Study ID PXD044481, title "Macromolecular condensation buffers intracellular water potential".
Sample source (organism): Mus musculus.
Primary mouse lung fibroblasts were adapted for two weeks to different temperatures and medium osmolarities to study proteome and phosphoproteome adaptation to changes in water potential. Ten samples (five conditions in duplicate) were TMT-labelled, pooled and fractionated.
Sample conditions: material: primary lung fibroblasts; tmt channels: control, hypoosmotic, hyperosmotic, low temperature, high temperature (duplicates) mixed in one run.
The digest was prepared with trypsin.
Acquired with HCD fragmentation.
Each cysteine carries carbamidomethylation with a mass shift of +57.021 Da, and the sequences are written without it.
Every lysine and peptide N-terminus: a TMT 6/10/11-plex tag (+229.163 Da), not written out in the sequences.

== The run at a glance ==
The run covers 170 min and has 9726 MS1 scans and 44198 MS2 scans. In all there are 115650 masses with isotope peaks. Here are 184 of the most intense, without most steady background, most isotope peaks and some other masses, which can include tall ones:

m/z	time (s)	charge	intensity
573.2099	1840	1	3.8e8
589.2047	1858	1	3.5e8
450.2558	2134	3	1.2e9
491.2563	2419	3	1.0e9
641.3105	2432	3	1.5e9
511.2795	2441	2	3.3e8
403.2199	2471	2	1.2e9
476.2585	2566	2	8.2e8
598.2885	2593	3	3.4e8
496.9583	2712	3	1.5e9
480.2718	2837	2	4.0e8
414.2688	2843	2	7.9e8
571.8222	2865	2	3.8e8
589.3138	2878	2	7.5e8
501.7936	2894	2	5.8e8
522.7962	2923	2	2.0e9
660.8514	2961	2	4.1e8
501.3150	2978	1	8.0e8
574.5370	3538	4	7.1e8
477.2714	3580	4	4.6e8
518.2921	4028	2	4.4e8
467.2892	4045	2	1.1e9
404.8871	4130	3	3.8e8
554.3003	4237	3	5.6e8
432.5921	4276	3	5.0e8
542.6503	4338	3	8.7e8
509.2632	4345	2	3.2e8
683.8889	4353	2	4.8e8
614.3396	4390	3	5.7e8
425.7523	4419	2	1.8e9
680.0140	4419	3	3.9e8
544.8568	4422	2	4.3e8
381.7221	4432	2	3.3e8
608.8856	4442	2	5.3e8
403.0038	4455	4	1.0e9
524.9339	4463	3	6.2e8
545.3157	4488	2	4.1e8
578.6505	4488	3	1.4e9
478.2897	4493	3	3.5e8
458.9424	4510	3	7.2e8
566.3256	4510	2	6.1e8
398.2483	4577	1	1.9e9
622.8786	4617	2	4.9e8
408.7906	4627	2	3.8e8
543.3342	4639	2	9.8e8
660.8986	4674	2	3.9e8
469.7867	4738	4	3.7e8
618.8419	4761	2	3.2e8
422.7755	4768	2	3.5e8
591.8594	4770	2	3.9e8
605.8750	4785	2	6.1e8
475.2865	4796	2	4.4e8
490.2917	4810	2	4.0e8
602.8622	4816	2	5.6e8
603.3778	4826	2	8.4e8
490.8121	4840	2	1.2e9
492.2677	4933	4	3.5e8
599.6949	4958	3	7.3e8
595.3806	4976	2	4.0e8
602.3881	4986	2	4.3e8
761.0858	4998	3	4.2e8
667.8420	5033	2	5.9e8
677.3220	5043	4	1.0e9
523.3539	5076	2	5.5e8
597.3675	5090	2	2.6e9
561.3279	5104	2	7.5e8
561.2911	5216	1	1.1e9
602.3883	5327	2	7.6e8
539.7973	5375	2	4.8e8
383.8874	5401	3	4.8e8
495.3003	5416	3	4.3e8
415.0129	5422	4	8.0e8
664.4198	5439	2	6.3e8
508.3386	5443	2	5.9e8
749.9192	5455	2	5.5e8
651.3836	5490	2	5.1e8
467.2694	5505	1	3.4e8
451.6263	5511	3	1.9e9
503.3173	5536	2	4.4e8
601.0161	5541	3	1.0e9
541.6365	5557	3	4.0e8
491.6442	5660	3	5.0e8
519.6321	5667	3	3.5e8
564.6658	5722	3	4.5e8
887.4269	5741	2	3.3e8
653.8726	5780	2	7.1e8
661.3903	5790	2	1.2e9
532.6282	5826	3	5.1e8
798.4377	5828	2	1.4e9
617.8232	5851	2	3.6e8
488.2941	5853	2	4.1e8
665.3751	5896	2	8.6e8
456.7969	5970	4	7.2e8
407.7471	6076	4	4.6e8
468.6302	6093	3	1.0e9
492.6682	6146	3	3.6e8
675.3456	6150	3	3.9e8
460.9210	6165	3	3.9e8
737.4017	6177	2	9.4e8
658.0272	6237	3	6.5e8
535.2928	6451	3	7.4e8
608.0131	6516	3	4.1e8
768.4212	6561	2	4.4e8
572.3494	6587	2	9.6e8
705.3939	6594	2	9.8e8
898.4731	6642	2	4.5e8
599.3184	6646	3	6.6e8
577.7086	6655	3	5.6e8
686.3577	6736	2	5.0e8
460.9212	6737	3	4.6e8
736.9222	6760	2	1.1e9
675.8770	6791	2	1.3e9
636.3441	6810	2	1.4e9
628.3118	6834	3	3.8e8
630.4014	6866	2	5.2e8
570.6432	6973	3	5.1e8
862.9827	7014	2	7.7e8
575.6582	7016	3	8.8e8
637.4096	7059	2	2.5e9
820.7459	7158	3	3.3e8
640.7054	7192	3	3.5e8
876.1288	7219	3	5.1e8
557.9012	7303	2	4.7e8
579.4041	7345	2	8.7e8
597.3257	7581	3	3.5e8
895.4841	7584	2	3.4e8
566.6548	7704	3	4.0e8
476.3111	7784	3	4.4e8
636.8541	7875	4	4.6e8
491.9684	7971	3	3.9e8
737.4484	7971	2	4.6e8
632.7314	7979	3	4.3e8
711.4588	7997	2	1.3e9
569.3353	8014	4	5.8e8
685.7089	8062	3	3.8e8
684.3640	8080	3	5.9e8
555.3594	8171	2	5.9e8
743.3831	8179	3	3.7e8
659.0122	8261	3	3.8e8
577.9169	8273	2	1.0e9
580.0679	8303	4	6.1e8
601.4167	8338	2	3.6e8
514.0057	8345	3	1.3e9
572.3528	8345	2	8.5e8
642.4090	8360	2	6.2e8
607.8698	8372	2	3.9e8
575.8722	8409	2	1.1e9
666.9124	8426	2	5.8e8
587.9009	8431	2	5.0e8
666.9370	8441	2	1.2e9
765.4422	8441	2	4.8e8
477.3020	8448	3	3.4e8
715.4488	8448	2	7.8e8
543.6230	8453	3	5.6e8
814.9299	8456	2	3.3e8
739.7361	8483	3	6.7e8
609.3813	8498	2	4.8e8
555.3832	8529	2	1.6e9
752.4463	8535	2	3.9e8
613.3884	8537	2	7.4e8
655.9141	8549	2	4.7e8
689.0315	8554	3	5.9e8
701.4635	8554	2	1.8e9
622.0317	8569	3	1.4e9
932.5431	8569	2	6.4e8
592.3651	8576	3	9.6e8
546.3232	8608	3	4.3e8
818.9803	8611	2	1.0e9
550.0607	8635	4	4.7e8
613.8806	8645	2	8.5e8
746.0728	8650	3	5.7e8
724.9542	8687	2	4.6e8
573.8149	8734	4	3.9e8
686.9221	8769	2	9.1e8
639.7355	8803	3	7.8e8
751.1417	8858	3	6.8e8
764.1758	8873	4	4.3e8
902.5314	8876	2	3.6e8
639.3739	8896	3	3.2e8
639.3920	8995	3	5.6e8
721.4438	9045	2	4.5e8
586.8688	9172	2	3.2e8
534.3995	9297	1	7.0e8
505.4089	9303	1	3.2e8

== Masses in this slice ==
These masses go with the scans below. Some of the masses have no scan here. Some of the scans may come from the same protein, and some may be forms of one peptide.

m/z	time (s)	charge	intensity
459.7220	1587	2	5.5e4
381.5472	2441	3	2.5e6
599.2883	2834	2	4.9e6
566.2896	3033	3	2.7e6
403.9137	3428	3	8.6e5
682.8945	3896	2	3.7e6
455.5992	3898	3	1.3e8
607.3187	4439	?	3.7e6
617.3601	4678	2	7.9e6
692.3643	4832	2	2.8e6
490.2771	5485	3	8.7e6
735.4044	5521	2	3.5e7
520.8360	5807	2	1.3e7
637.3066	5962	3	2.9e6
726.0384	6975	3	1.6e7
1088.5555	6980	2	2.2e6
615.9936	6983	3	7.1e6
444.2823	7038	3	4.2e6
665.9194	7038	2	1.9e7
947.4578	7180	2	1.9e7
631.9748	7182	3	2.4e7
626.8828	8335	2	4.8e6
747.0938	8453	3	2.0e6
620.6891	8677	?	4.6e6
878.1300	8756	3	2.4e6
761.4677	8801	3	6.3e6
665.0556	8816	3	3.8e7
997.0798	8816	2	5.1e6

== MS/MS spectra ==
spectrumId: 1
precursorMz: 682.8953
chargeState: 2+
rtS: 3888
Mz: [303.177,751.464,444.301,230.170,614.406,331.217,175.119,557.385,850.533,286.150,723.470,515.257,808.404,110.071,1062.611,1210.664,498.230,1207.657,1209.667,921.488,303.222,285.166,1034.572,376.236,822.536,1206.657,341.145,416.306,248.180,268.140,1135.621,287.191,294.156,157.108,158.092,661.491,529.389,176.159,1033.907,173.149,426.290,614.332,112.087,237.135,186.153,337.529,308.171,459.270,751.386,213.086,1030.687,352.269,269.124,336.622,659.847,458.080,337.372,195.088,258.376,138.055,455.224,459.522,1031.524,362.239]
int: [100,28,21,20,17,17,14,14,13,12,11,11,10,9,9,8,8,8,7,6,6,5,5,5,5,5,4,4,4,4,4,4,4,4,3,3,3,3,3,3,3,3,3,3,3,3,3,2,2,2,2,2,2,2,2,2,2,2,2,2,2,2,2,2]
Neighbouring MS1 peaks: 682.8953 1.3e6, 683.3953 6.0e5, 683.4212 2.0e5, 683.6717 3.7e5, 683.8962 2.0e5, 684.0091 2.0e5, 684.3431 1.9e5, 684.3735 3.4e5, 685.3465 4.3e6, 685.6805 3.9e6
Peptide: TLIGHVPDQR [99%]
Source protein: Phosphoenolpyruvate carboxykinase [GTP], mitochondrial (Pck2, Q8BH04)
Fragment matches: y1 +R = 175.119, y2 +Q = 303.177, y4 +PD = 515.257, y6 +HV = 751.386, y7 +G = 808.404, y8 +I = 921.488, y9 +L = 1034.572, b1 +T = 331.217, b2 +L = 444.301, b3 +I = 557.385, b4 +G = 614.406, b5 +H = 751.464, b5++ = 376.236, b6 +V = 850.533, b8 +PD = 1062.611, y1-H2O = 157.108, y1-NH3 = 158.092, y2-H2O = 285.166, y2-NH3 = 286.150, y4-NH3 = 498.230, b2-H2O = 426.290, a1 = 303.222, a2 = 416.306, a3 = 529.389, a5 = 723.470, a6 = 822.536, internal GH = 195.088, internal PD = 213.086, internal HV = 237.135, internal GHV = 294.156, internal IGH = 308.171, internal PDQ = 341.145, H immonium = 110.071, R-NH3 immonium = 112.087, whole tag = 230.170

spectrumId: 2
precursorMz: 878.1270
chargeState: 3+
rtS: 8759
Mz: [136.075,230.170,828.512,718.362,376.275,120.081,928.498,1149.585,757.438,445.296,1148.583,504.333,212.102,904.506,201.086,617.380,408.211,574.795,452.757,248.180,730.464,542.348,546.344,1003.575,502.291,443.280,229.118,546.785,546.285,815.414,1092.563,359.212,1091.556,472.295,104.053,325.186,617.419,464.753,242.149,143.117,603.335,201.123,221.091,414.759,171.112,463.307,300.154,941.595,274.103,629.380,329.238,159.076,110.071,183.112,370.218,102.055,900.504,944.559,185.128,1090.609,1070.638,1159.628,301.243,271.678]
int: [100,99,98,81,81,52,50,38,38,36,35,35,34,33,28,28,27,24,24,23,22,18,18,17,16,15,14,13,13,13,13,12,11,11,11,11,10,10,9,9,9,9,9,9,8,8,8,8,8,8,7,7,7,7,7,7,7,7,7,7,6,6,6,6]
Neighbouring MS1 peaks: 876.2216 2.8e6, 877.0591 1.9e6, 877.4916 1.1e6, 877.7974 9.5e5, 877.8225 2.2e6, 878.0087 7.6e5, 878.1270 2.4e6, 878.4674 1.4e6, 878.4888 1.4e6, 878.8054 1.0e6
Peptide: NVVSQFVSSMSASADVLAM[Oxidation]SK [60%]; alternatively NVVSQFVSSM[Oxidation]SASADVLAMSK [30%]
Source protein: Cytochrome b-c1 complex subunit Rieske, mitochondrial (Uqcrfs1, Q9CR68)
Fragment matches (top candidate): y1 +K = 376.275, y2 +S = 463.307, b2 +NV = 443.280, b3 +V = 542.348, b4 +S = 629.380, b5 +Q = 757.438, b6 +F = 904.506, b7 +V = 1003.575, b8 +S = 1090.609, y2-H2O = 445.296, y3-CH4SO = 546.344, y4-CH4SO = 617.380, y5-CH4SO = 730.464, y7-CH4SO = 944.559, b9-H2O = 1159.628, internal SAD = 274.103, M immonium = 104.053, F immonium = 120.081, whole tag = 230.170

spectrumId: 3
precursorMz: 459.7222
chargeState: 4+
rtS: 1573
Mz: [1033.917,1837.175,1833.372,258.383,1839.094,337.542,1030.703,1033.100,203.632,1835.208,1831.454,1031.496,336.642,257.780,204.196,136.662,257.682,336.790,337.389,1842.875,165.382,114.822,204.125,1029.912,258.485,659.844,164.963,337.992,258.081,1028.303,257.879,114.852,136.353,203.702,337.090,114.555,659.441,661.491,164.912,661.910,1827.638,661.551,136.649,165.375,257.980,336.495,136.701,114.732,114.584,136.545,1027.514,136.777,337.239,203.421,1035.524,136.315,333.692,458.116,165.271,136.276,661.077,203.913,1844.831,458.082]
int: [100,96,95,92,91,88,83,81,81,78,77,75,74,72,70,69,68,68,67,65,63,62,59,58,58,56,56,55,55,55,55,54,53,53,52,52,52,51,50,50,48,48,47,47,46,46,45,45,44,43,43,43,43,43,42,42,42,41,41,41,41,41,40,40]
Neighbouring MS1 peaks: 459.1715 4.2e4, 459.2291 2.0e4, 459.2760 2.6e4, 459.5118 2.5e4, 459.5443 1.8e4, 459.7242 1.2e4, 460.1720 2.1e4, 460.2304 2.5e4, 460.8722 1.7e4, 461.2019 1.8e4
Peptide: not identified

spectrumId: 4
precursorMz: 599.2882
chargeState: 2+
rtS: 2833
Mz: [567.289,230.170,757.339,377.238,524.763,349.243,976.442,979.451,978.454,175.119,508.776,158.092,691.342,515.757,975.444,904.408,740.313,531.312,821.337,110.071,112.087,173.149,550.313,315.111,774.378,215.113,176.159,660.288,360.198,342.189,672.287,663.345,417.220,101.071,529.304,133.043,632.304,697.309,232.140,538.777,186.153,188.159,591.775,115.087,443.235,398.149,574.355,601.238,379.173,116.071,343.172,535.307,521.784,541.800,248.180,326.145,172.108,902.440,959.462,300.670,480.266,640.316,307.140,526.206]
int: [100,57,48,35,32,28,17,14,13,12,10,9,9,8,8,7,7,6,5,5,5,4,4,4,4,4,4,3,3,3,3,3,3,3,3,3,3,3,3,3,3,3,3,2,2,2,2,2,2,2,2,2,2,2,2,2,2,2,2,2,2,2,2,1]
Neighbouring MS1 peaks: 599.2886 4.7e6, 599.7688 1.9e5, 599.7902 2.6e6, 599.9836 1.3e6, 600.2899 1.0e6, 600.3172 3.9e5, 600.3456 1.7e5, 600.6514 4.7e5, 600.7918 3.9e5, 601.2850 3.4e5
Peptide: FPGCM[Oxidation]QGR [99%]
Source protein: Phosphoenolpyruvate carboxykinase [GTP], mitochondrial (Pck2, Q8BH04)
Fragment matches: y1 +R = 175.119, y2 +G = 232.140, y3 +Q = 360.198, y7 = 821.337, b1 +F = 377.238, b3 +PG = 531.312, b4 +C = 691.342, y1-NH3 = 158.092, y2-NH3 = 215.113, y3-H2O = 342.189, y3-NH3 = 343.172, y4-CH4SO = 443.235, y6-CH4SO = 660.288, y7-CH4SO = 757.339, b5-CH4SO = 774.378, b6-CH4SO = 902.440, b7-CH4SO = 959.462, a1 = 349.243, a4 = 663.345, prec-CH4SO++ = 567.289, internal PGC = 315.111, Q immonium = 101.071, R-NH3 immonium = 112.087, C(cam) immonium = 133.043, whole tag = 230.170

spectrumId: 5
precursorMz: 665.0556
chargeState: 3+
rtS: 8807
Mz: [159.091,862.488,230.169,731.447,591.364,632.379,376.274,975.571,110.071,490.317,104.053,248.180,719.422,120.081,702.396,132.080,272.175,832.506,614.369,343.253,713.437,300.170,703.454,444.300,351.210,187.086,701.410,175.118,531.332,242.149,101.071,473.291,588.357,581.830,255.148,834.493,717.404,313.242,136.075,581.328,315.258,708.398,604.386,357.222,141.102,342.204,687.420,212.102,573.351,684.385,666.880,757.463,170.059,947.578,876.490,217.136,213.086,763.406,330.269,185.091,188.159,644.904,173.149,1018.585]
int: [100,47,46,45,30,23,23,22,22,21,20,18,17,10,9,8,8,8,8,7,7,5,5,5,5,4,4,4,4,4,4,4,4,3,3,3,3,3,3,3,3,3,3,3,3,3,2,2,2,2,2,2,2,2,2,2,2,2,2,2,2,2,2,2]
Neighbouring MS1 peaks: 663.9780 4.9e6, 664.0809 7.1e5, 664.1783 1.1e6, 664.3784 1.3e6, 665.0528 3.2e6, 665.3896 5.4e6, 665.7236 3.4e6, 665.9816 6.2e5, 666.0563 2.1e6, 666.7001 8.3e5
Peptide: LTSTVMLWLQTNK [99%]
Source protein: F-actin-capping protein subunit beta (Capzb, P47757)
Fragment matches: y1 +K = 376.274, y2 +N = 490.317, y3 +T = 591.364, y4 +Q = 719.422, y5 +L = 832.506, y6 +W = 1018.585, b1 +L = 343.253, b2 +T = 444.300, b3 +S = 531.332, b4 +T = 632.379, b5 +V = 731.447, b6 +M = 862.488, b7 +L = 975.571, y2-NH3 = 473.291, y3-H2O = 573.351, y4-H2O = 701.410, y4-NH3 = 702.396, y4-H2O++ = 351.210, b4-H2O = 614.369, b5-H2O = 713.437, a1 = 315.258, a4 = 604.386, a5 = 703.454, a6 = 834.493, a7 = 947.578, internal LQ = 242.149, internal LW-CO = 272.175, internal LW = 300.170, Q immonium = 101.071, M immonium = 104.053, W immonium = 159.091, whole tag = 230.169

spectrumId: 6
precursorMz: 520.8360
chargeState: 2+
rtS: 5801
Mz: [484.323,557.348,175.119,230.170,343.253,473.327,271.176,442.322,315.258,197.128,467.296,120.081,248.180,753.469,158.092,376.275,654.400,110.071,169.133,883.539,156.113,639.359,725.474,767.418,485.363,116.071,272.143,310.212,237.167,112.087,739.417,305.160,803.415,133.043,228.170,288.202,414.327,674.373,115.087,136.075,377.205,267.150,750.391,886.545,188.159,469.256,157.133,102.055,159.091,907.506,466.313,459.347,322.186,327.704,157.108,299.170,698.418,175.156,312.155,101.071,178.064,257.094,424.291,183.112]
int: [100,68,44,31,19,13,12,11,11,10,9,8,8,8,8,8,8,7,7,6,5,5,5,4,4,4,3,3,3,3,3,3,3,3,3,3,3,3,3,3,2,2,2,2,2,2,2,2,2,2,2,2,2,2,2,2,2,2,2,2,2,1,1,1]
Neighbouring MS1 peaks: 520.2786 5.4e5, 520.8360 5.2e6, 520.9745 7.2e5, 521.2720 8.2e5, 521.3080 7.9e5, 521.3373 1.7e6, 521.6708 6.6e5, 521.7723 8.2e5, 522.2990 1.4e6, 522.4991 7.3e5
Peptide: LVDPVLR [99%]
Source protein: Solute carrier family 15 member 4 (Slc15a4, Q91W98)
Fragment matches: y1 +R = 175.119, y2 +L = 288.202, y4 +PV = 484.323, y6 +VD = 698.418, b1 +L = 343.253, b2 +V = 442.322, b3 +D = 557.348, b4 +P = 654.400, b5 +V = 753.469, y1-H2O = 157.108, y1-NH3 = 158.092, y2-NH3 = 271.176, y4-H2O = 466.313, y4-NH3 = 467.296, a1 = 315.258, a2 = 414.327, a5 = 725.474, internal PV-CO = 169.133, internal PV = 197.128, internal PVL = 310.212, internal VDP = 312.155, R-NH3 immonium = 112.087, whole tag = 230.170

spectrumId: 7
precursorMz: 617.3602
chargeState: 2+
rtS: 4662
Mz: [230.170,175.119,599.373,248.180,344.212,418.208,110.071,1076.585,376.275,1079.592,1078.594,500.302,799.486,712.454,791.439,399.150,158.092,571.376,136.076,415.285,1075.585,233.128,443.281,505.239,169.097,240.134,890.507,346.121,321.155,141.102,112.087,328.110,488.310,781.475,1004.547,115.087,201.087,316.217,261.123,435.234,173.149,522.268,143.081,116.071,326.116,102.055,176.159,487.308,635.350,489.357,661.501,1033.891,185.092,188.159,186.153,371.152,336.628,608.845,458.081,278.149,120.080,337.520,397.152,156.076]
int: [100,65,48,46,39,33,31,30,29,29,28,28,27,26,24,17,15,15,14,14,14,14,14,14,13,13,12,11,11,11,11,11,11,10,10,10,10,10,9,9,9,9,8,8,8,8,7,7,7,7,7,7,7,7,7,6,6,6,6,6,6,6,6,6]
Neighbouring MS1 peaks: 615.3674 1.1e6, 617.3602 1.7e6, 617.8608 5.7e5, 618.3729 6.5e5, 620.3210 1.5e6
Peptide: NVGVISPYR [99%]
Source protein: Putative helicase MOV-10 (Mov10, P23249)
Fragment matches: y1 +R = 175.119, y3 +PY = 435.234, y4 +S = 522.268, y5 +I = 635.350, y7 +GV = 791.439, y8 +V = 890.507, b1 +N = 344.212, b2 +V = 443.281, b3 +G = 500.302, b4 +V = 599.373, b5 +I = 712.454, b6 +S = 799.486, y1-NH3 = 158.092, y2-NH3 = 321.155, y3-NH3 = 418.208, y4-NH3 = 505.239, b6-H2O = 781.475, a1 = 316.217, a2 = 415.285, a4 = 571.376, prec-NH3++ = 608.845, internal SP = 185.092, internal PY-CO = 233.128, internal PY = 261.123, R-NH3 immonium = 112.087, Y immonium = 136.076, whole tag = 230.170

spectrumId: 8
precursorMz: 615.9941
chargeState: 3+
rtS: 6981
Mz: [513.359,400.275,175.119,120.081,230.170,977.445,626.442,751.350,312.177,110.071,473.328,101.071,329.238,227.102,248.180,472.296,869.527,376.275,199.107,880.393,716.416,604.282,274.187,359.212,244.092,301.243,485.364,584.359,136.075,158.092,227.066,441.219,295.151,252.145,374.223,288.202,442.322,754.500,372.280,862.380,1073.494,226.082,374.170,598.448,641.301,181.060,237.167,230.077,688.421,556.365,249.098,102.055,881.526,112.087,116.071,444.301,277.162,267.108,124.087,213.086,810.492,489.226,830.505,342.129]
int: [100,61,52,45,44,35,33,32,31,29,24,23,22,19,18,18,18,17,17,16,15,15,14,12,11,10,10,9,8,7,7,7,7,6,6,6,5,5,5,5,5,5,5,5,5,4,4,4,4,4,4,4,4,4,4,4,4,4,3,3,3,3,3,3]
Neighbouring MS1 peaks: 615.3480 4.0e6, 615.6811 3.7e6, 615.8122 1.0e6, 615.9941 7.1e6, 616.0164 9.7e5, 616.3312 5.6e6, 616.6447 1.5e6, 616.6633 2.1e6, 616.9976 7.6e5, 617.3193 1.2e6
Peptide: VALLQDPEFYEHR [99%]
Source protein: Bifunctional 3'-phosphoadenosine 5'-phosphosulfate synthase 2 (Papss2, O88428)
Fragment matches: y1 +R = 175.119, y2 +H = 312.177, y3 +E = 441.219, y4 +Y = 604.282, y5 +F = 751.350, y6 +E = 880.393, y7 +P = 977.445, y7++ = 489.226, b1 +V = 329.238, b2 +A = 400.275, b3 +L = 513.359, b4 +L = 626.442, b5 +Q = 754.500, b6 +D = 869.527, y1-NH3 = 158.092, y2-NH3 = 295.151, y6-H2O = 862.380, a1 = 301.243, a2 = 372.280, a3 = 485.364, a4 = 598.448, internal PE-CO = 199.107, internal DP = 213.086, internal PE = 227.102, internal QD = 244.092, internal EH-H2O = 249.098, internal EH = 267.108, internal DPE = 342.129, internal PEF = 374.170, Q immonium = 101.071, E immonium = 102.055, H immonium = 110.071, R-NH3 immonium = 112.087, F immonium = 120.081, Y immonium = 136.075, whole tag = 230.170

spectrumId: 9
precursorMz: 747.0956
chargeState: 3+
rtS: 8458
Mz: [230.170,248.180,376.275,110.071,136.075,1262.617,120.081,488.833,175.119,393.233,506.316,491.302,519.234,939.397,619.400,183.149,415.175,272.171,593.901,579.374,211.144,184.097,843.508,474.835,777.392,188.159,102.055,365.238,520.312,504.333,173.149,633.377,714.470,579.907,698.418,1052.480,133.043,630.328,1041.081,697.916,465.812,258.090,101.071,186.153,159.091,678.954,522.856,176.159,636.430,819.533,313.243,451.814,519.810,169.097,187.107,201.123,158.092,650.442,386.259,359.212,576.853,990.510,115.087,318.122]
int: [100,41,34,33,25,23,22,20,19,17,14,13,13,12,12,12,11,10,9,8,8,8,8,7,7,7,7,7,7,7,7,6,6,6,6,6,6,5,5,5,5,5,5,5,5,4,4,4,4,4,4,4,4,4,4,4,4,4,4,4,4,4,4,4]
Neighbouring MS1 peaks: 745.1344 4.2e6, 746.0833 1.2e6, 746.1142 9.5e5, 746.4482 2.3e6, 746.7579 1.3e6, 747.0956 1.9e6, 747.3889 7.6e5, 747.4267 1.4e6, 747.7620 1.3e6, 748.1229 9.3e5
Peptide: YLLKPLIGAYESPCR via the M+1 peak [99%]
Source protein: WD repeat-containing protein 81 (Wdr81, Q5ND34)
Fragment matches: y1 +R = 175.119, y4 +SPC = 519.234, y8 = 939.397, y9 +I = 1052.480, y11 +PL = 1262.617, b1 +Y = 393.233, b2 +L = 506.316, b3 +L = 619.400, b4++ +K = 488.833, b6++ +PL = 593.901, b7++ +I = 650.442, b8++ +G = 678.954, b9++ +A = 714.470, y1-NH3 = 158.092, y2-NH3 = 318.122, y3-NH3 = 415.175, a1 = 365.238, E immonium = 102.055, C(cam) immonium = 133.043, Y immonium = 136.075, whole tag = 230.170

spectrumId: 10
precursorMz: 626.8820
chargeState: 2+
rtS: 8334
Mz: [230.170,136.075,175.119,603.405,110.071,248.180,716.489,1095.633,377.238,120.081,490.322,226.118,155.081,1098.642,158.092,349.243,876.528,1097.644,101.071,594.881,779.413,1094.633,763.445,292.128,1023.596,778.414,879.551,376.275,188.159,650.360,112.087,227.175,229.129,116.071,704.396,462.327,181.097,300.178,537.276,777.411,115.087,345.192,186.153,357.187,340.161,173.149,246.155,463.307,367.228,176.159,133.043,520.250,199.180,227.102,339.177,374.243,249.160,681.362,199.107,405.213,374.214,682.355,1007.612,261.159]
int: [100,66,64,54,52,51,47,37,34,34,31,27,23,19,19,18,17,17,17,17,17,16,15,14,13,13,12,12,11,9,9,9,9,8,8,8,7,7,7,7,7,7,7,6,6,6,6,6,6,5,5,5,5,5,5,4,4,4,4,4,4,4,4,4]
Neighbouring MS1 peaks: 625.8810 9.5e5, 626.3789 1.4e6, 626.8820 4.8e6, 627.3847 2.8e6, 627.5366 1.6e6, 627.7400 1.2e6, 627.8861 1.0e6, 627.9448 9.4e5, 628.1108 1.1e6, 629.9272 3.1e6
Peptide: FILLYQAR [99%]
Source protein: WD repeat-containing protein 81 (Wdr81, Q5ND34)
Fragment matches: y1 +R = 175.119, y2 +A = 246.155, y3 +Q = 374.214, y4 +Y = 537.276, y5 +L = 650.360, y6 +L = 763.445, y7 +I = 876.528, b1 +F = 377.238, b2 +I = 490.322, b3 +L = 603.405, b4 +L = 716.489, b5 +Y = 879.551, b6 +Q = 1007.612, y1-NH3 = 158.092, y2-NH3 = 229.129, y3-NH3 = 357.187, y4-NH3 = 520.250, a1 = 349.243, a2 = 462.327, internal IL-CO = 199.180, internal IL = 227.175, internal YQ = 292.128, internal LYQ = 405.213, Q immonium = 101.071, R-NH3 immonium = 112.087, F immonium = 120.081, Y immonium = 136.075, whole tag = 230.170

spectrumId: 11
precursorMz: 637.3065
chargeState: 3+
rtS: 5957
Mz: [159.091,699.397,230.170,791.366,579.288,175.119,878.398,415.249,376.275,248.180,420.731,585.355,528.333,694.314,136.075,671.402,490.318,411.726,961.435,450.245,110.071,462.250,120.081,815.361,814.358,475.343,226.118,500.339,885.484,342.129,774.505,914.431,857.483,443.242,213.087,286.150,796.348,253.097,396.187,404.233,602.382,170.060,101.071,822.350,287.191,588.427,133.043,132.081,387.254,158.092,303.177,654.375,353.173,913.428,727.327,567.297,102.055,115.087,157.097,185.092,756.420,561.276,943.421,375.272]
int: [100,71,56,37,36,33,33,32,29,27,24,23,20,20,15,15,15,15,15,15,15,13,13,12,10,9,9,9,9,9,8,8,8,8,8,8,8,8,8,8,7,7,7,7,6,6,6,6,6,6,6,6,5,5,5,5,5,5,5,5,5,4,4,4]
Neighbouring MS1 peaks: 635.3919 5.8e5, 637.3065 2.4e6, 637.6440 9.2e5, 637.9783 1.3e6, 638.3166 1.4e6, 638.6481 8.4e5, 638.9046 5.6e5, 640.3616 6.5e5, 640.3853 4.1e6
Peptide: GQLGNWM[Oxidation]SPDEFQR [99%]
Source protein: Phosphoenolpyruvate carboxykinase [GTP], mitochondrial (Pck2, Q8BH04)
Fragment matches: y1 +R = 175.119, y2 +Q = 303.177, y3 +F = 450.245, y4 +E = 579.288, y5 +D = 694.314, y6 +P = 791.366, y6++ = 396.187, y7 +S = 878.398, b1 +G = 287.191, b2 +Q = 415.249, b3 +L = 528.333, b4 +G = 585.355, b5 +N = 699.397, b6 +W = 885.484, y1-NH3 = 158.092, y2-NH3 = 286.150, y4-H2O = 561.276, y8-CH4SO = 961.435, a2 = 387.254, a3 = 500.339, a5 = 671.402, a6 = 857.483, internal SP-CO = 157.097, internal SP = 185.092, internal PD = 213.087, internal PDE = 342.129, Q immonium = 101.071, E immonium = 102.055, F immonium = 120.081, W immonium = 159.091, whole tag = 230.170

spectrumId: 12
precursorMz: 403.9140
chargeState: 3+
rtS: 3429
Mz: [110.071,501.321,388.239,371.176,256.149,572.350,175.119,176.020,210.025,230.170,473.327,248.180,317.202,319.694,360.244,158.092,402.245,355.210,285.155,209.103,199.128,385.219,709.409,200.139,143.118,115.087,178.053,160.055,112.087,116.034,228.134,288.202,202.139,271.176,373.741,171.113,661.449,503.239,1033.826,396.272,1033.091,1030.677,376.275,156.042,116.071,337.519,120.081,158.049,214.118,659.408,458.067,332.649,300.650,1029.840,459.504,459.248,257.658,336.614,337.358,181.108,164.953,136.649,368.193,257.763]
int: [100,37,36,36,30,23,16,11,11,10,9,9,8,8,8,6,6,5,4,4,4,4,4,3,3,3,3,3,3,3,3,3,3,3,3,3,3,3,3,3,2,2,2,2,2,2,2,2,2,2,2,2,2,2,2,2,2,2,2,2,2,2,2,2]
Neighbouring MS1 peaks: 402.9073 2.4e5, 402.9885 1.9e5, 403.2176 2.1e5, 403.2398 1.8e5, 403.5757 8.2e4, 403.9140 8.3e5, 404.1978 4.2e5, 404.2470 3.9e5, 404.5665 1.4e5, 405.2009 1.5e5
Peptide: SAIHAVNLR [99%]
Source protein: Protein flightless-1 homolog (Flii, Q9JJ28)
Fragment matches: y1 +R = 175.119, y2 +L = 288.202, y3 +N = 402.245, y5 +AV = 572.350, b1 +S = 317.202, b2 +A = 388.239, b3 +I = 501.321, b4++ +H = 319.694, b5++ +A = 355.210, y1-NH3 = 158.092, y2-NH3 = 271.176, y3-NH3 = 385.219, a2 = 360.244, a3 = 473.327, internal AV-CO = 143.118, internal AV = 171.113, internal HA-CO = 181.108, internal NL-CO = 200.139, internal HA = 209.103, internal VN = 214.118, internal NL = 228.134, internal AVN = 285.155, H immonium = 110.071, R-NH3 immonium = 112.087, whole tag = 230.170

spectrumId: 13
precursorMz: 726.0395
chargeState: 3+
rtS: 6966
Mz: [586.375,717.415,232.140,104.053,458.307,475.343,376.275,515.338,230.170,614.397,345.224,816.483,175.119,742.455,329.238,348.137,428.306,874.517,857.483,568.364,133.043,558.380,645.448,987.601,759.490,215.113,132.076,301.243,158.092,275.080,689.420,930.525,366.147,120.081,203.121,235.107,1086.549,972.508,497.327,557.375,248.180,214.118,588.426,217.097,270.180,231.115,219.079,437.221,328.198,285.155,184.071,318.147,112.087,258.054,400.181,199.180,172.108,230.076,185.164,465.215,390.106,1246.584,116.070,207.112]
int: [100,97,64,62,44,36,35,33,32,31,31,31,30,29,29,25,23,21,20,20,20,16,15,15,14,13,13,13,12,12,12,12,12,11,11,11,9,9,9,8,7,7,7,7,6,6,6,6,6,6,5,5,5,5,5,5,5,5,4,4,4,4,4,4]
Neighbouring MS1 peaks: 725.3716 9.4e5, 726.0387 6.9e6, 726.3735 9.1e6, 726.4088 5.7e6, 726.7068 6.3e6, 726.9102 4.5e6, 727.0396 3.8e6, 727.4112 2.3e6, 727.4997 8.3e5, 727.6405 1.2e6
Peptide: VVSAMVNCNDDQGVLLGR [99%]
Source protein: Protein-glutamine gamma-glutamyltransferase 2 (Tgm2, P21981)
Fragment matches: y1 +R = 175.119, y2 +G = 232.140, y3 +L = 345.224, y4 +L = 458.307, y5 +V = 557.375, y6 +G = 614.397, y7 +Q = 742.455, y8 +D = 857.483, y9 +D = 972.508, y10 +N = 1086.549, y11 +C = 1246.584, b1 +V = 329.238, b2 +V = 428.306, b3 +S = 515.338, b4 +A = 586.375, b5 +M = 717.415, b6 +V = 816.483, b7 +N = 930.525, y1-NH3 = 158.092, y2-NH3 = 215.113, y3-NH3 = 328.198, b3-H2O = 497.327, b4-H2O = 568.364, a1 = 301.243, a4 = 558.380, a5 = 689.420, internal MV-CO = 203.121, internal VN = 214.118, internal ND = 230.076, internal MV = 231.115, internal GVL = 270.180, internal NC = 275.080, internal QGV = 285.155, internal CND = 390.106, internal DQGV = 400.181, M immonium = 104.053, R-NH3 immonium = 112.087, C(cam) immonium = 133.043, whole tag = 230.170

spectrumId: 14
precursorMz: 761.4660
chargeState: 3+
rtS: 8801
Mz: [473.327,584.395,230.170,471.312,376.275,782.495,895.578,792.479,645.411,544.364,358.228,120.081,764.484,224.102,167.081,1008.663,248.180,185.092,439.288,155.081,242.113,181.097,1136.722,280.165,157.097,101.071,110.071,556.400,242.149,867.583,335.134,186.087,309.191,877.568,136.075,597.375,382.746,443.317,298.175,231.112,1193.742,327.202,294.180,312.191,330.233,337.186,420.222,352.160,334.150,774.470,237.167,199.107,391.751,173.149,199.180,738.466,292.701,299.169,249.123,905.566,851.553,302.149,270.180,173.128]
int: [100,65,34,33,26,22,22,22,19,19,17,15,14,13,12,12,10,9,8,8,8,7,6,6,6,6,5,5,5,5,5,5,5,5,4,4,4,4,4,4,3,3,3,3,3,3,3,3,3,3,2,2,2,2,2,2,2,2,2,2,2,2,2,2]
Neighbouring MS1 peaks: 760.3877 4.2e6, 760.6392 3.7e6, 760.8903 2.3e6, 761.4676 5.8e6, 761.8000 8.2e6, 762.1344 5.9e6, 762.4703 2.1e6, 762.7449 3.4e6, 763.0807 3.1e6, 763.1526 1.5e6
Peptide: QLLPTLLQGPSIFTAPK [99%]
Source protein: Putative helicase MOV-10 (Mov10, P23249)
Fragment matches: y1 +K = 376.275, y2 +P = 473.327, y2++ = 237.167, y3 +A = 544.364, y4 +T = 645.411, y5 +F = 792.479, y6 +I = 905.566, b1 +Q = 358.228, b2 +L = 471.312, b3 +L = 584.395, b5 +PT = 782.495, b6 +L = 895.578, b7 +L = 1008.663, b8 +Q = 1136.722, b9 +G = 1193.742, y5-H2O = 774.470, b5-H2O = 764.484, b6-H2O = 877.568, a1 = 330.233, a2 = 443.317, a3 = 556.400, a6 = 867.583, internal GP = 155.081, internal PS-CO = 157.097, internal PS-H2O = 167.081, internal PT-H2O = 181.097, internal PS = 185.092, internal QG = 186.087, internal PT = 199.107, internal GPS-H2O = 224.102, internal FT-H2O = 231.112, internal GPS = 242.113, internal LQ = 242.149, internal FT = 249.123, internal PSI-H2O = 280.165, internal LPT-H2O = 294.180, internal PSI = 298.175, internal LQG = 299.169, internal LPT = 312.191, Q immonium = 101.071, F immonium = 120.081, whole tag = 230.170

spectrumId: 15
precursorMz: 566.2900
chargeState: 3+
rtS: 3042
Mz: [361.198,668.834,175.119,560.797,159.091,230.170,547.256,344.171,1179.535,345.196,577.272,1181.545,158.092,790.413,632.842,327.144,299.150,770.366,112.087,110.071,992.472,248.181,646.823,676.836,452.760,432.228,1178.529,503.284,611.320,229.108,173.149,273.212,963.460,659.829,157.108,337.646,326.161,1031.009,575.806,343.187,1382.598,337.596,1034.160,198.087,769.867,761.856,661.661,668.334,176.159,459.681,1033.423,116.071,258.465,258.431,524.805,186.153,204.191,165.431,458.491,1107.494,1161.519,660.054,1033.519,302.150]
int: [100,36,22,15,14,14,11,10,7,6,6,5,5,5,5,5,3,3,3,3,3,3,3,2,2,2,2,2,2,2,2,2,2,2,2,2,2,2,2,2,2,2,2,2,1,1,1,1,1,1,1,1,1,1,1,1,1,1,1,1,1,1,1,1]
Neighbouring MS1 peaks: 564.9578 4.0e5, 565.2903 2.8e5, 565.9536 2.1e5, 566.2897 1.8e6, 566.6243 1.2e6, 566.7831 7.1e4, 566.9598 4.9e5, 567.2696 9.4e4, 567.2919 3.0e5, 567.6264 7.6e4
Peptide: DSDKTDTDWR [99%]
Source protein: Eukaryotic translation initiation factor 4B (Eif4b, Q8BGD9)
Fragment matches: y1 +R = 175.119, y2 +W = 361.198, y4 +TD = 577.272, y7++ +KTD = 575.806, y9++ +SD = 676.836, b1 +D = 345.196, b2 +S = 432.228, b3 +D = 547.256, b4++ +K = 452.760, b5++ +T = 503.284, b6++ +D = 560.797, b7++ +T = 611.320, b8++ +D = 668.834, y1-H2O = 157.108, y1-NH3 = 158.092, y2-H2O = 343.187, y2-NH3 = 344.171, y5-H2O++ = 337.646, b8-H2O++ = 659.829, R-NH3 immonium = 112.087, W immonium = 159.091, whole tag = 230.170

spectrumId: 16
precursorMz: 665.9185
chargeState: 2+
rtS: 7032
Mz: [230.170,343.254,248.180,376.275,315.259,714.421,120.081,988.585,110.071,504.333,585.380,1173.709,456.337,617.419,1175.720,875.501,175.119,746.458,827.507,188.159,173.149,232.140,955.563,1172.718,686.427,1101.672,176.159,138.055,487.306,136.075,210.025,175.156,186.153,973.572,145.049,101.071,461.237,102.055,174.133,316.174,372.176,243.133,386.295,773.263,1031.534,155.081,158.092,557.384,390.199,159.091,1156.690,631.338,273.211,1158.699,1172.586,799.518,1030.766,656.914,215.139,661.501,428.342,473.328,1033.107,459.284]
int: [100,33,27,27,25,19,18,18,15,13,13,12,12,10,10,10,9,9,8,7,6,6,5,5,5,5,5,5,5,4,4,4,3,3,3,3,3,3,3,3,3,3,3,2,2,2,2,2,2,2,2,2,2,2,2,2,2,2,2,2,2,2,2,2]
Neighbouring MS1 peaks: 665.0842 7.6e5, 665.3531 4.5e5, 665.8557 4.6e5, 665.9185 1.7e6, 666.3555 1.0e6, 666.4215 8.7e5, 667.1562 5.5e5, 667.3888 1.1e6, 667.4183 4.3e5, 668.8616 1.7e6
Peptide: ILEELQK [35%]; alternatively IIEEIQK [20%]; alternatively LLEELQK [20%]; alternatively LIEEIQK [20%]
Source protein: WD repeat-containing protein 81 (Wdr81, Q5ND34) (or a close relative)
Fragment matches (top candidate): y1 +K = 376.275, y2 +Q = 504.333, y3 +L = 617.419, y4 +E = 746.458, y5 +E = 875.501, y6 +L = 988.585, b1 +I = 343.254, b2 +L = 456.337, b3 +E = 585.380, b4 +E = 714.421, b5 +L = 827.507, b6 +Q = 955.563, y2-NH3 = 487.306, a1 = 315.259, a2 = 428.342, a3 = 557.384, a4 = 686.427, prec-H2O++ = 656.914, internal LE-CO = 215.139, internal LE = 243.133, internal LEE = 372.176, Q immonium = 101.071, E immonium = 102.055, whole tag = 230.170

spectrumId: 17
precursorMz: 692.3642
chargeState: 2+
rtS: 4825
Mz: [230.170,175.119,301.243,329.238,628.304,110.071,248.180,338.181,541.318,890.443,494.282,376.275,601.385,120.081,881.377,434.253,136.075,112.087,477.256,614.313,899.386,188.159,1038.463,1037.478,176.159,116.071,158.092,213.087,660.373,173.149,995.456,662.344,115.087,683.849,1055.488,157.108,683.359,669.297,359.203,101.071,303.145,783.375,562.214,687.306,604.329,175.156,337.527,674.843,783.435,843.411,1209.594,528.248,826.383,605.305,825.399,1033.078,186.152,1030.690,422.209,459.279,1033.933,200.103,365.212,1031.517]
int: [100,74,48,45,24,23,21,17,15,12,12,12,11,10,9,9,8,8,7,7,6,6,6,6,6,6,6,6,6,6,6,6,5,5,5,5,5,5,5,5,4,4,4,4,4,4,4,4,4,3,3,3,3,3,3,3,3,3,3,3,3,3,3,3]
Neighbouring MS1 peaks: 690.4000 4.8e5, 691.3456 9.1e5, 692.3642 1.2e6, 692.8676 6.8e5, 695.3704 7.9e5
Peptide: VPDFSDYRR [80%]
Source protein: Cytochrome b-c1 complex subunit Rieske, mitochondrial (Uqcrfs1, Q9CR68), if the peptide is right
Fragment matches: y1 +R = 175.119, y3 +YR = 494.282, y6 +FSD = 843.411, y6++ = 422.209, y8 +PD = 1055.488, y8++ = 528.248, b1 +V = 329.238, b3 +PD = 541.318, b6 +FSD = 890.443, b8++ +YR = 605.305, y1-H2O = 157.108, y1-NH3 = 158.092, y3-NH3 = 477.256, y6-H2O = 825.399, y6-NH3 = 826.383, y8-H2O = 1037.478, y8-NH3 = 1038.463, a1 = 301.243, prec-H2O++ = 683.359, prec-NH3++ = 683.849, internal PD = 213.087, internal PDFSD = 562.214, R-NH3 immonium = 112.087, F immonium = 120.081, Y immonium = 136.075, whole tag = 230.170

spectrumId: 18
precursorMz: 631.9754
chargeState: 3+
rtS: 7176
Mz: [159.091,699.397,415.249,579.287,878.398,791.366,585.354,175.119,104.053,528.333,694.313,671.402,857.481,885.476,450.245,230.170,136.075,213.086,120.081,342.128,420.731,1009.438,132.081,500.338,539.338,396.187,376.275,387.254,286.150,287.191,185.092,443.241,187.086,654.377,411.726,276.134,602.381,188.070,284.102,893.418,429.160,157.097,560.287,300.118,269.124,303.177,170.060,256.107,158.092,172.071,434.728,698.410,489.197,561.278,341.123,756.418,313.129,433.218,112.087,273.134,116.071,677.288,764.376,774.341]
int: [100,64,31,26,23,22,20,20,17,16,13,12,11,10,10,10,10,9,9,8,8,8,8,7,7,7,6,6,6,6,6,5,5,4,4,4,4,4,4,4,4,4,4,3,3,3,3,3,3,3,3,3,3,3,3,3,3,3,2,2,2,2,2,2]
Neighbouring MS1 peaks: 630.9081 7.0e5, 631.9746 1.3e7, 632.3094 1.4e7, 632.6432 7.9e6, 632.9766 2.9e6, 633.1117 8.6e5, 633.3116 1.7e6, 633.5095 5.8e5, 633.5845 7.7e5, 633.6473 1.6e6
Compared with scan 11, this peptide measures about 15.99 Da lighter. The peaks in common include that scan's y1, y2, y3, y4, y5, y6, y6++ and y7.
Peptide: GQLGNWMSPDEFQR [99%]
Source protein: Phosphoenolpyruvate carboxykinase [GTP], mitochondrial (Pck2, Q8BH04)
Fragment matches: y1 +R = 175.119, y2 +Q = 303.177, y3 +F = 450.245, y4 +E = 579.287, y5 +D = 694.313, y6 +P = 791.366, y6++ = 396.187, y7 +S = 878.398, y8 +M = 1009.438, b1 +G = 287.191, b2 +Q = 415.249, b3 +L = 528.333, b4 +G = 585.354, b5 +N = 699.397, b6 +W = 885.476, y1-NH3 = 158.092, y2-NH3 = 286.150, y3-NH3 = 433.218, y4-H2O = 561.278, y5-NH3 = 677.288, y6-NH3 = 774.341, a2 = 387.254, a3 = 500.338, a5 = 671.402, a6 = 857.481, internal SP-CO = 157.097, internal GN = 172.071, internal SP = 185.092, internal PD = 213.086, internal FQ = 276.134, internal SPD = 300.118, internal PDE = 342.128, internal SPDE = 429.160, internal PDEF = 489.197, M immonium = 104.053, R-NH3 immonium = 112.087, F immonium = 120.081, W immonium = 159.091, whole tag = 230.170

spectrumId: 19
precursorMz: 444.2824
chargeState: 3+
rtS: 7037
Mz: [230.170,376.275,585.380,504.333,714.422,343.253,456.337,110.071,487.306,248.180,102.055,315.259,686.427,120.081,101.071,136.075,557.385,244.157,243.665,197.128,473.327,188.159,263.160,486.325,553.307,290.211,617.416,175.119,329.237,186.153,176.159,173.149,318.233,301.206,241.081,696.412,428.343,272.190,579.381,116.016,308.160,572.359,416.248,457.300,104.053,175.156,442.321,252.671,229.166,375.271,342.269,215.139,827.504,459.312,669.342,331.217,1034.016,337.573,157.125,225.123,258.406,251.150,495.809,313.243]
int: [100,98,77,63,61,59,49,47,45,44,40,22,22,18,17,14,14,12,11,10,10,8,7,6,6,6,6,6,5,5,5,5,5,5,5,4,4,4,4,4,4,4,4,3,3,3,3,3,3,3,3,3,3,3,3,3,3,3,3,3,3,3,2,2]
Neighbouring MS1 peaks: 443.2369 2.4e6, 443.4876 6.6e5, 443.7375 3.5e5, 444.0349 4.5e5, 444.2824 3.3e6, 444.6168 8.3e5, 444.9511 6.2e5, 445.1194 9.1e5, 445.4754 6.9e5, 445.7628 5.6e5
Peptide: ILEELQK [35%]; alternatively IIEEIQK [20%]; alternatively LLEELQK [20%]; alternatively LIEEIQK [20%]
Source protein: WD repeat-containing protein 81 (Wdr81, Q5ND34) (or a close relative)
Fragment matches (top candidate): y1 +K = 376.275, y2 +Q = 504.333, y2++ = 252.671, y3 +L = 617.416, b1 +I = 343.253, b2 +L = 456.337, b3 +E = 585.380, b4 +E = 714.422, b5 +L = 827.504, y2-H2O = 486.325, y2-NH3 = 487.306, y2-NH3++ = 244.157, b4-H2O = 696.412, a1 = 315.259, a2 = 428.343, a3 = 557.385, a4 = 686.427, Q immonium = 101.071, E immonium = 102.055, whole tag = 230.170

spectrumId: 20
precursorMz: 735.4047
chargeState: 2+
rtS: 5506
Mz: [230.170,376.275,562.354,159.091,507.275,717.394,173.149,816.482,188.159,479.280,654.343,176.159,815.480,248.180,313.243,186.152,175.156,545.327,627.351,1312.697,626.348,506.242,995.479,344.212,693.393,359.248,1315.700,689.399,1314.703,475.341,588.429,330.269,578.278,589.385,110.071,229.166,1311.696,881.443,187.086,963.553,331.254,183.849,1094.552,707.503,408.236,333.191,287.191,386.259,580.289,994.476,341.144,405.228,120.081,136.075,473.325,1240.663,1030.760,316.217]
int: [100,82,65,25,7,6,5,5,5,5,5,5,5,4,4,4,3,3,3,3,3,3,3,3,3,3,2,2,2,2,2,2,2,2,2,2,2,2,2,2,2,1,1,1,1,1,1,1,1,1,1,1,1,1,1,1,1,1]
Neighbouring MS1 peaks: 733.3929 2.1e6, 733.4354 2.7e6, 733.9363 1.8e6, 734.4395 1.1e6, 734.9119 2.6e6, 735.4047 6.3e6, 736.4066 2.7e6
Peptide: GGYFPENVK via the M+1 peak [85%]
Source protein: Protein flightless-1 homolog (Flii, Q9JJ28)
Fragment matches: y1 +K = 376.275, y2 +V = 475.341, y3 +N = 589.385, y5 +PE = 815.480, b1 +G = 287.191, b2 +G = 344.212, b3 +Y = 507.275, b4 +F = 654.343, b7 +PEN = 994.476, y1-NH3 = 359.248, a2 = 316.217, a3 = 479.280, a4 = 626.348, internal PEN = 341.144, F immonium = 120.081, Y immonium = 136.075, whole tag = 230.170, a4 iso1 = 627.351, y5 iso1 = 816.482, b7 iso1 = 995.479

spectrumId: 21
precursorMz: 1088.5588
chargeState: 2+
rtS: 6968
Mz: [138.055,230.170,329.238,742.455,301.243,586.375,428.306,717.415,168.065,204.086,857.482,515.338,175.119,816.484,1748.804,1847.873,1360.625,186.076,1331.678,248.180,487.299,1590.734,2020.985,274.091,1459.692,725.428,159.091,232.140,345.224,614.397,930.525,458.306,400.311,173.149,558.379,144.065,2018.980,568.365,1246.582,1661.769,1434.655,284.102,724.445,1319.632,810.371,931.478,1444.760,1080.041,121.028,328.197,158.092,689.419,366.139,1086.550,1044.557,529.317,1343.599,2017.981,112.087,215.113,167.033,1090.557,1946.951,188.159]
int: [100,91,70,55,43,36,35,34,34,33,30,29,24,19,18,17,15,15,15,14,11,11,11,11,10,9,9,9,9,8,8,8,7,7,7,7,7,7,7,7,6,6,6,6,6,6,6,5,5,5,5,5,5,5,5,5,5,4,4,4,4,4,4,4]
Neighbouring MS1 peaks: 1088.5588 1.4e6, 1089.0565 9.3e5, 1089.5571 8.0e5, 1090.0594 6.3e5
Same neutral mass as scan 13, in a different charge state and at about the same time. Shared peaks include scan 13's y2, y3, y4, y6, y7, y8, y10 and y11.
Peptide: VVSAMVNCNDDQGVLLGR [99%]
Source protein: Protein-glutamine gamma-glutamyltransferase 2 (Tgm2, P21981)
Fragment matches: y1 +R = 175.119, y2 +G = 232.140, y3 +L = 345.224, y4 +L = 458.306, y6 +GV = 614.397, y7 +Q = 742.455, y8 +D = 857.482, y10 +ND = 1086.550, y11 +C = 1246.582, y12 +N = 1360.625, y13 +V = 1459.692, y14 +M = 1590.734, y15 +A = 1661.769, y16 +S = 1748.804, y17 +V = 1847.873, b1 +V = 329.238, b2 +V = 428.306, b3 +S = 515.338, b4 +A = 586.375, b5 +M = 717.415, b6 +V = 816.484, b7 +N = 930.525, b8 +C = 1090.557, b10 +ND = 1319.632, b11 +D = 1434.655, y1-NH3 = 158.092, y2-NH3 = 215.113, y3-NH3 = 328.197, y7-NH3 = 725.428, y12-NH3 = 1343.599, b4-H2O = 568.365, a1 = 301.243, a2 = 400.311, a4 = 558.379, a5 = 689.419, prec-NH3++ = 1080.041, R-NH3 immonium = 112.087, whole tag = 230.170

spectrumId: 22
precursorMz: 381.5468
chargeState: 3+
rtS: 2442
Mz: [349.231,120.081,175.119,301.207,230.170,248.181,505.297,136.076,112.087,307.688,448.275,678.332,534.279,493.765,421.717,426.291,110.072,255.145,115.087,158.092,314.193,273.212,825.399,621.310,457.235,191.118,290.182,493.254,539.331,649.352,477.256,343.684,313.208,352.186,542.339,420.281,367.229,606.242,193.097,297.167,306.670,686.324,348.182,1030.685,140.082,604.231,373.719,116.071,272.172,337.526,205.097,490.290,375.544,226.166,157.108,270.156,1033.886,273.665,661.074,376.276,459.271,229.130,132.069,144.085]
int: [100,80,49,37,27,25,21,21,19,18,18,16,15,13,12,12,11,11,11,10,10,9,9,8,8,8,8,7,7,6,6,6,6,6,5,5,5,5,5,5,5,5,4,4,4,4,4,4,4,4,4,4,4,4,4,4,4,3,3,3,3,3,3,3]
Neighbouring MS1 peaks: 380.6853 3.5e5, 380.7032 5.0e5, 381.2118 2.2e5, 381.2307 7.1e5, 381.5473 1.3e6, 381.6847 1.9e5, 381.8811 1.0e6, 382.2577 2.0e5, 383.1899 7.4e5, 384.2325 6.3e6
Peptide: AFGSGYRR [99%]
Source protein: Eukaryotic translation initiation factor 4B (Eif4b, Q8BGD9)
Fragment matches: y1 +R = 175.119, y6++ = 348.182, y7++ +F = 421.717, b1 +A = 301.207, b2 +F = 448.275, b3 +G = 505.297, b5 +SG = 649.352, y1-H2O = 157.108, y1-NH3 = 158.092, y2-H2O = 313.208, y2-NH3 = 314.193, y3-NH3 = 477.256, y4-NH3 = 534.279, y5-NH3 = 621.310, y6-NH3 = 678.332, y7-NH3 = 825.399, a1 = 273.212, a2 = 420.281, prec-H2O+++ = 375.544, internal FG = 205.097, R-NH3 immonium = 112.087, F immonium = 120.081, Y immonium = 136.076, whole tag = 230.170

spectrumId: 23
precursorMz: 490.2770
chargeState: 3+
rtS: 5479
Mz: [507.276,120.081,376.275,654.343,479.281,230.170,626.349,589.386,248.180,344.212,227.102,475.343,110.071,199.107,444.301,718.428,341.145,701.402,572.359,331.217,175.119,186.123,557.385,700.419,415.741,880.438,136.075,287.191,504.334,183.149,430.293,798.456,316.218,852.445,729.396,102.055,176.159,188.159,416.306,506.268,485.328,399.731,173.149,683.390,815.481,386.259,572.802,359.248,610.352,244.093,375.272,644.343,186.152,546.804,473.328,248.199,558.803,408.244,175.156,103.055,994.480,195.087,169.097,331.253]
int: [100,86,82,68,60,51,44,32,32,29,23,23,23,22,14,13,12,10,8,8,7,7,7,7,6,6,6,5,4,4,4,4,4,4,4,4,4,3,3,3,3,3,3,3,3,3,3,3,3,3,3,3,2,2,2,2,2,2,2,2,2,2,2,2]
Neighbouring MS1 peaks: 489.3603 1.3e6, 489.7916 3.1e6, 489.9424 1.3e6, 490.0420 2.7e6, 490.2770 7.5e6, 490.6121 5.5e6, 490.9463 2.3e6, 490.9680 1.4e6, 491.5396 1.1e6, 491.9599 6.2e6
Peptide: GGYFPENVK [99%]
Source protein: Protein flightless-1 homolog (Flii, Q9JJ28)
Fragment matches: y1 +K = 376.275, y2 +V = 475.343, y3 +N = 589.386, y4 +E = 718.428, y5 +P = 815.481, y5++ = 408.244, b1 +G = 287.191, b2 +G = 344.212, b3 +Y = 507.276, b4 +F = 654.343, b6 +PE = 880.438, b7 +N = 994.480, y1-NH3 = 359.248, y3-NH3 = 572.359, y4-H2O = 700.419, y4-NH3 = 701.402, y5-NH3 = 798.456, y5-NH3++ = 399.731, a2 = 316.218, a3 = 479.281, a4 = 626.349, a6 = 852.445, internal PE-CO = 199.107, internal PE = 227.102, internal EN = 244.093, internal PEN = 341.145, E immonium = 102.055, F immonium = 120.081, Y immonium = 136.075, whole tag = 230.170

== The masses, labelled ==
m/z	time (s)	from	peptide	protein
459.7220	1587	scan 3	unknown	-
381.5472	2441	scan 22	AFGSGYRR	Eif4b
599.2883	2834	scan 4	FPGCM[Oxidation]QGR	Pck2
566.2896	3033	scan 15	DSDKTDTDWR	Eif4b
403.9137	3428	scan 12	SAIHAVNLR	Flii
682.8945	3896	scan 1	TLIGHVPDQR	Pck2
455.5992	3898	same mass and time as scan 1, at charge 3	TLIGHVPDQR	Pck2
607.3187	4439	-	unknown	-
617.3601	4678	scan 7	NVGVISPYR	Mov10
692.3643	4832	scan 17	VPDFSDYRR (uncertain)	Uqcrfs1, if the peptide is right
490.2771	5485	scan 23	GGYFPENVK	Flii
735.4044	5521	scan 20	GGYFPENVK via the M+1 peak	Flii
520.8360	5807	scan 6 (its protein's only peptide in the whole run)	LVDPVLR	Slc15a4 (rests on one peptide)
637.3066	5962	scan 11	GQLGNWM[Oxidation]SPDEFQR	Pck2
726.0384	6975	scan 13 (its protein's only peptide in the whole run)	VVSAMVNCNDDQGVLLGR	Tgm2 (rests on one peptide)
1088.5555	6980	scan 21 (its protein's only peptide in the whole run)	VVSAMVNCNDDQGVLLGR	Tgm2 (rests on one peptide)
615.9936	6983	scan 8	VALLQDPEFYEHR	Papss2
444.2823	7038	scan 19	ILEELQK (I or L uncertain)	Wdr81 (or a close relative)
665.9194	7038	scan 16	ILEELQK (I or L uncertain)	Wdr81 (or a close relative)
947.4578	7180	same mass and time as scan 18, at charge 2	GQLGNWMSPDEFQR	Pck2
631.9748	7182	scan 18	GQLGNWMSPDEFQR	Pck2
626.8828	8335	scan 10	FILLYQAR	Wdr81
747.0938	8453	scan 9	YLLKPLIGAYESPCR via the M+1 peak	Wdr81
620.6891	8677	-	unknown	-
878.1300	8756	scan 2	NVVSQFVSSMSASADVLAM[Oxidation]SK (site uncertain)	Uqcrfs1
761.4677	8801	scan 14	QLLPTLLQGPSIFTAPK	Mov10
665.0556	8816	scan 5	LTSTVMLWLQTNK	Capzb
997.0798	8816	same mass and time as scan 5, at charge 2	LTSTVMLWLQTNK	Capzb

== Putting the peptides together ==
- Scans 1, 4, 11 and 18: 3 peptides of Phosphoenolpyruvate carboxykinase [GTP], mitochondrial (Pck2, Q8BH04). These scans cover residues 129-142, 148-155 and 235-244 of its 640 residues.
- Scans 7 and 14: 2 peptides of Putative helicase MOV-10 (Mov10, P23249). These scans cover residues 303-319 and 827-835 of its 1004 residues.
- Scans 9, 10, 16 and 19: 3 peptides of WD repeat-containing protein 81 (Wdr81, Q5ND34). These scans cover residues 879-886, 957-971 and 1465-1471 of its 1934 residues. 1 of the peptides could also come from a close relative.
- Scans 12, 20 and 23: 2 peptides of Protein flightless-1 homolog (Flii, Q9JJ28). These scans cover residues 22-30 and 561-569 of its 1271 residues.
- Scans 15 and 22: 2 peptides of Eukaryotic translation initiation factor 4B (Eif4b, Q8BGD9). These scans cover residues 191-200 and 280-287 of its 611 residues.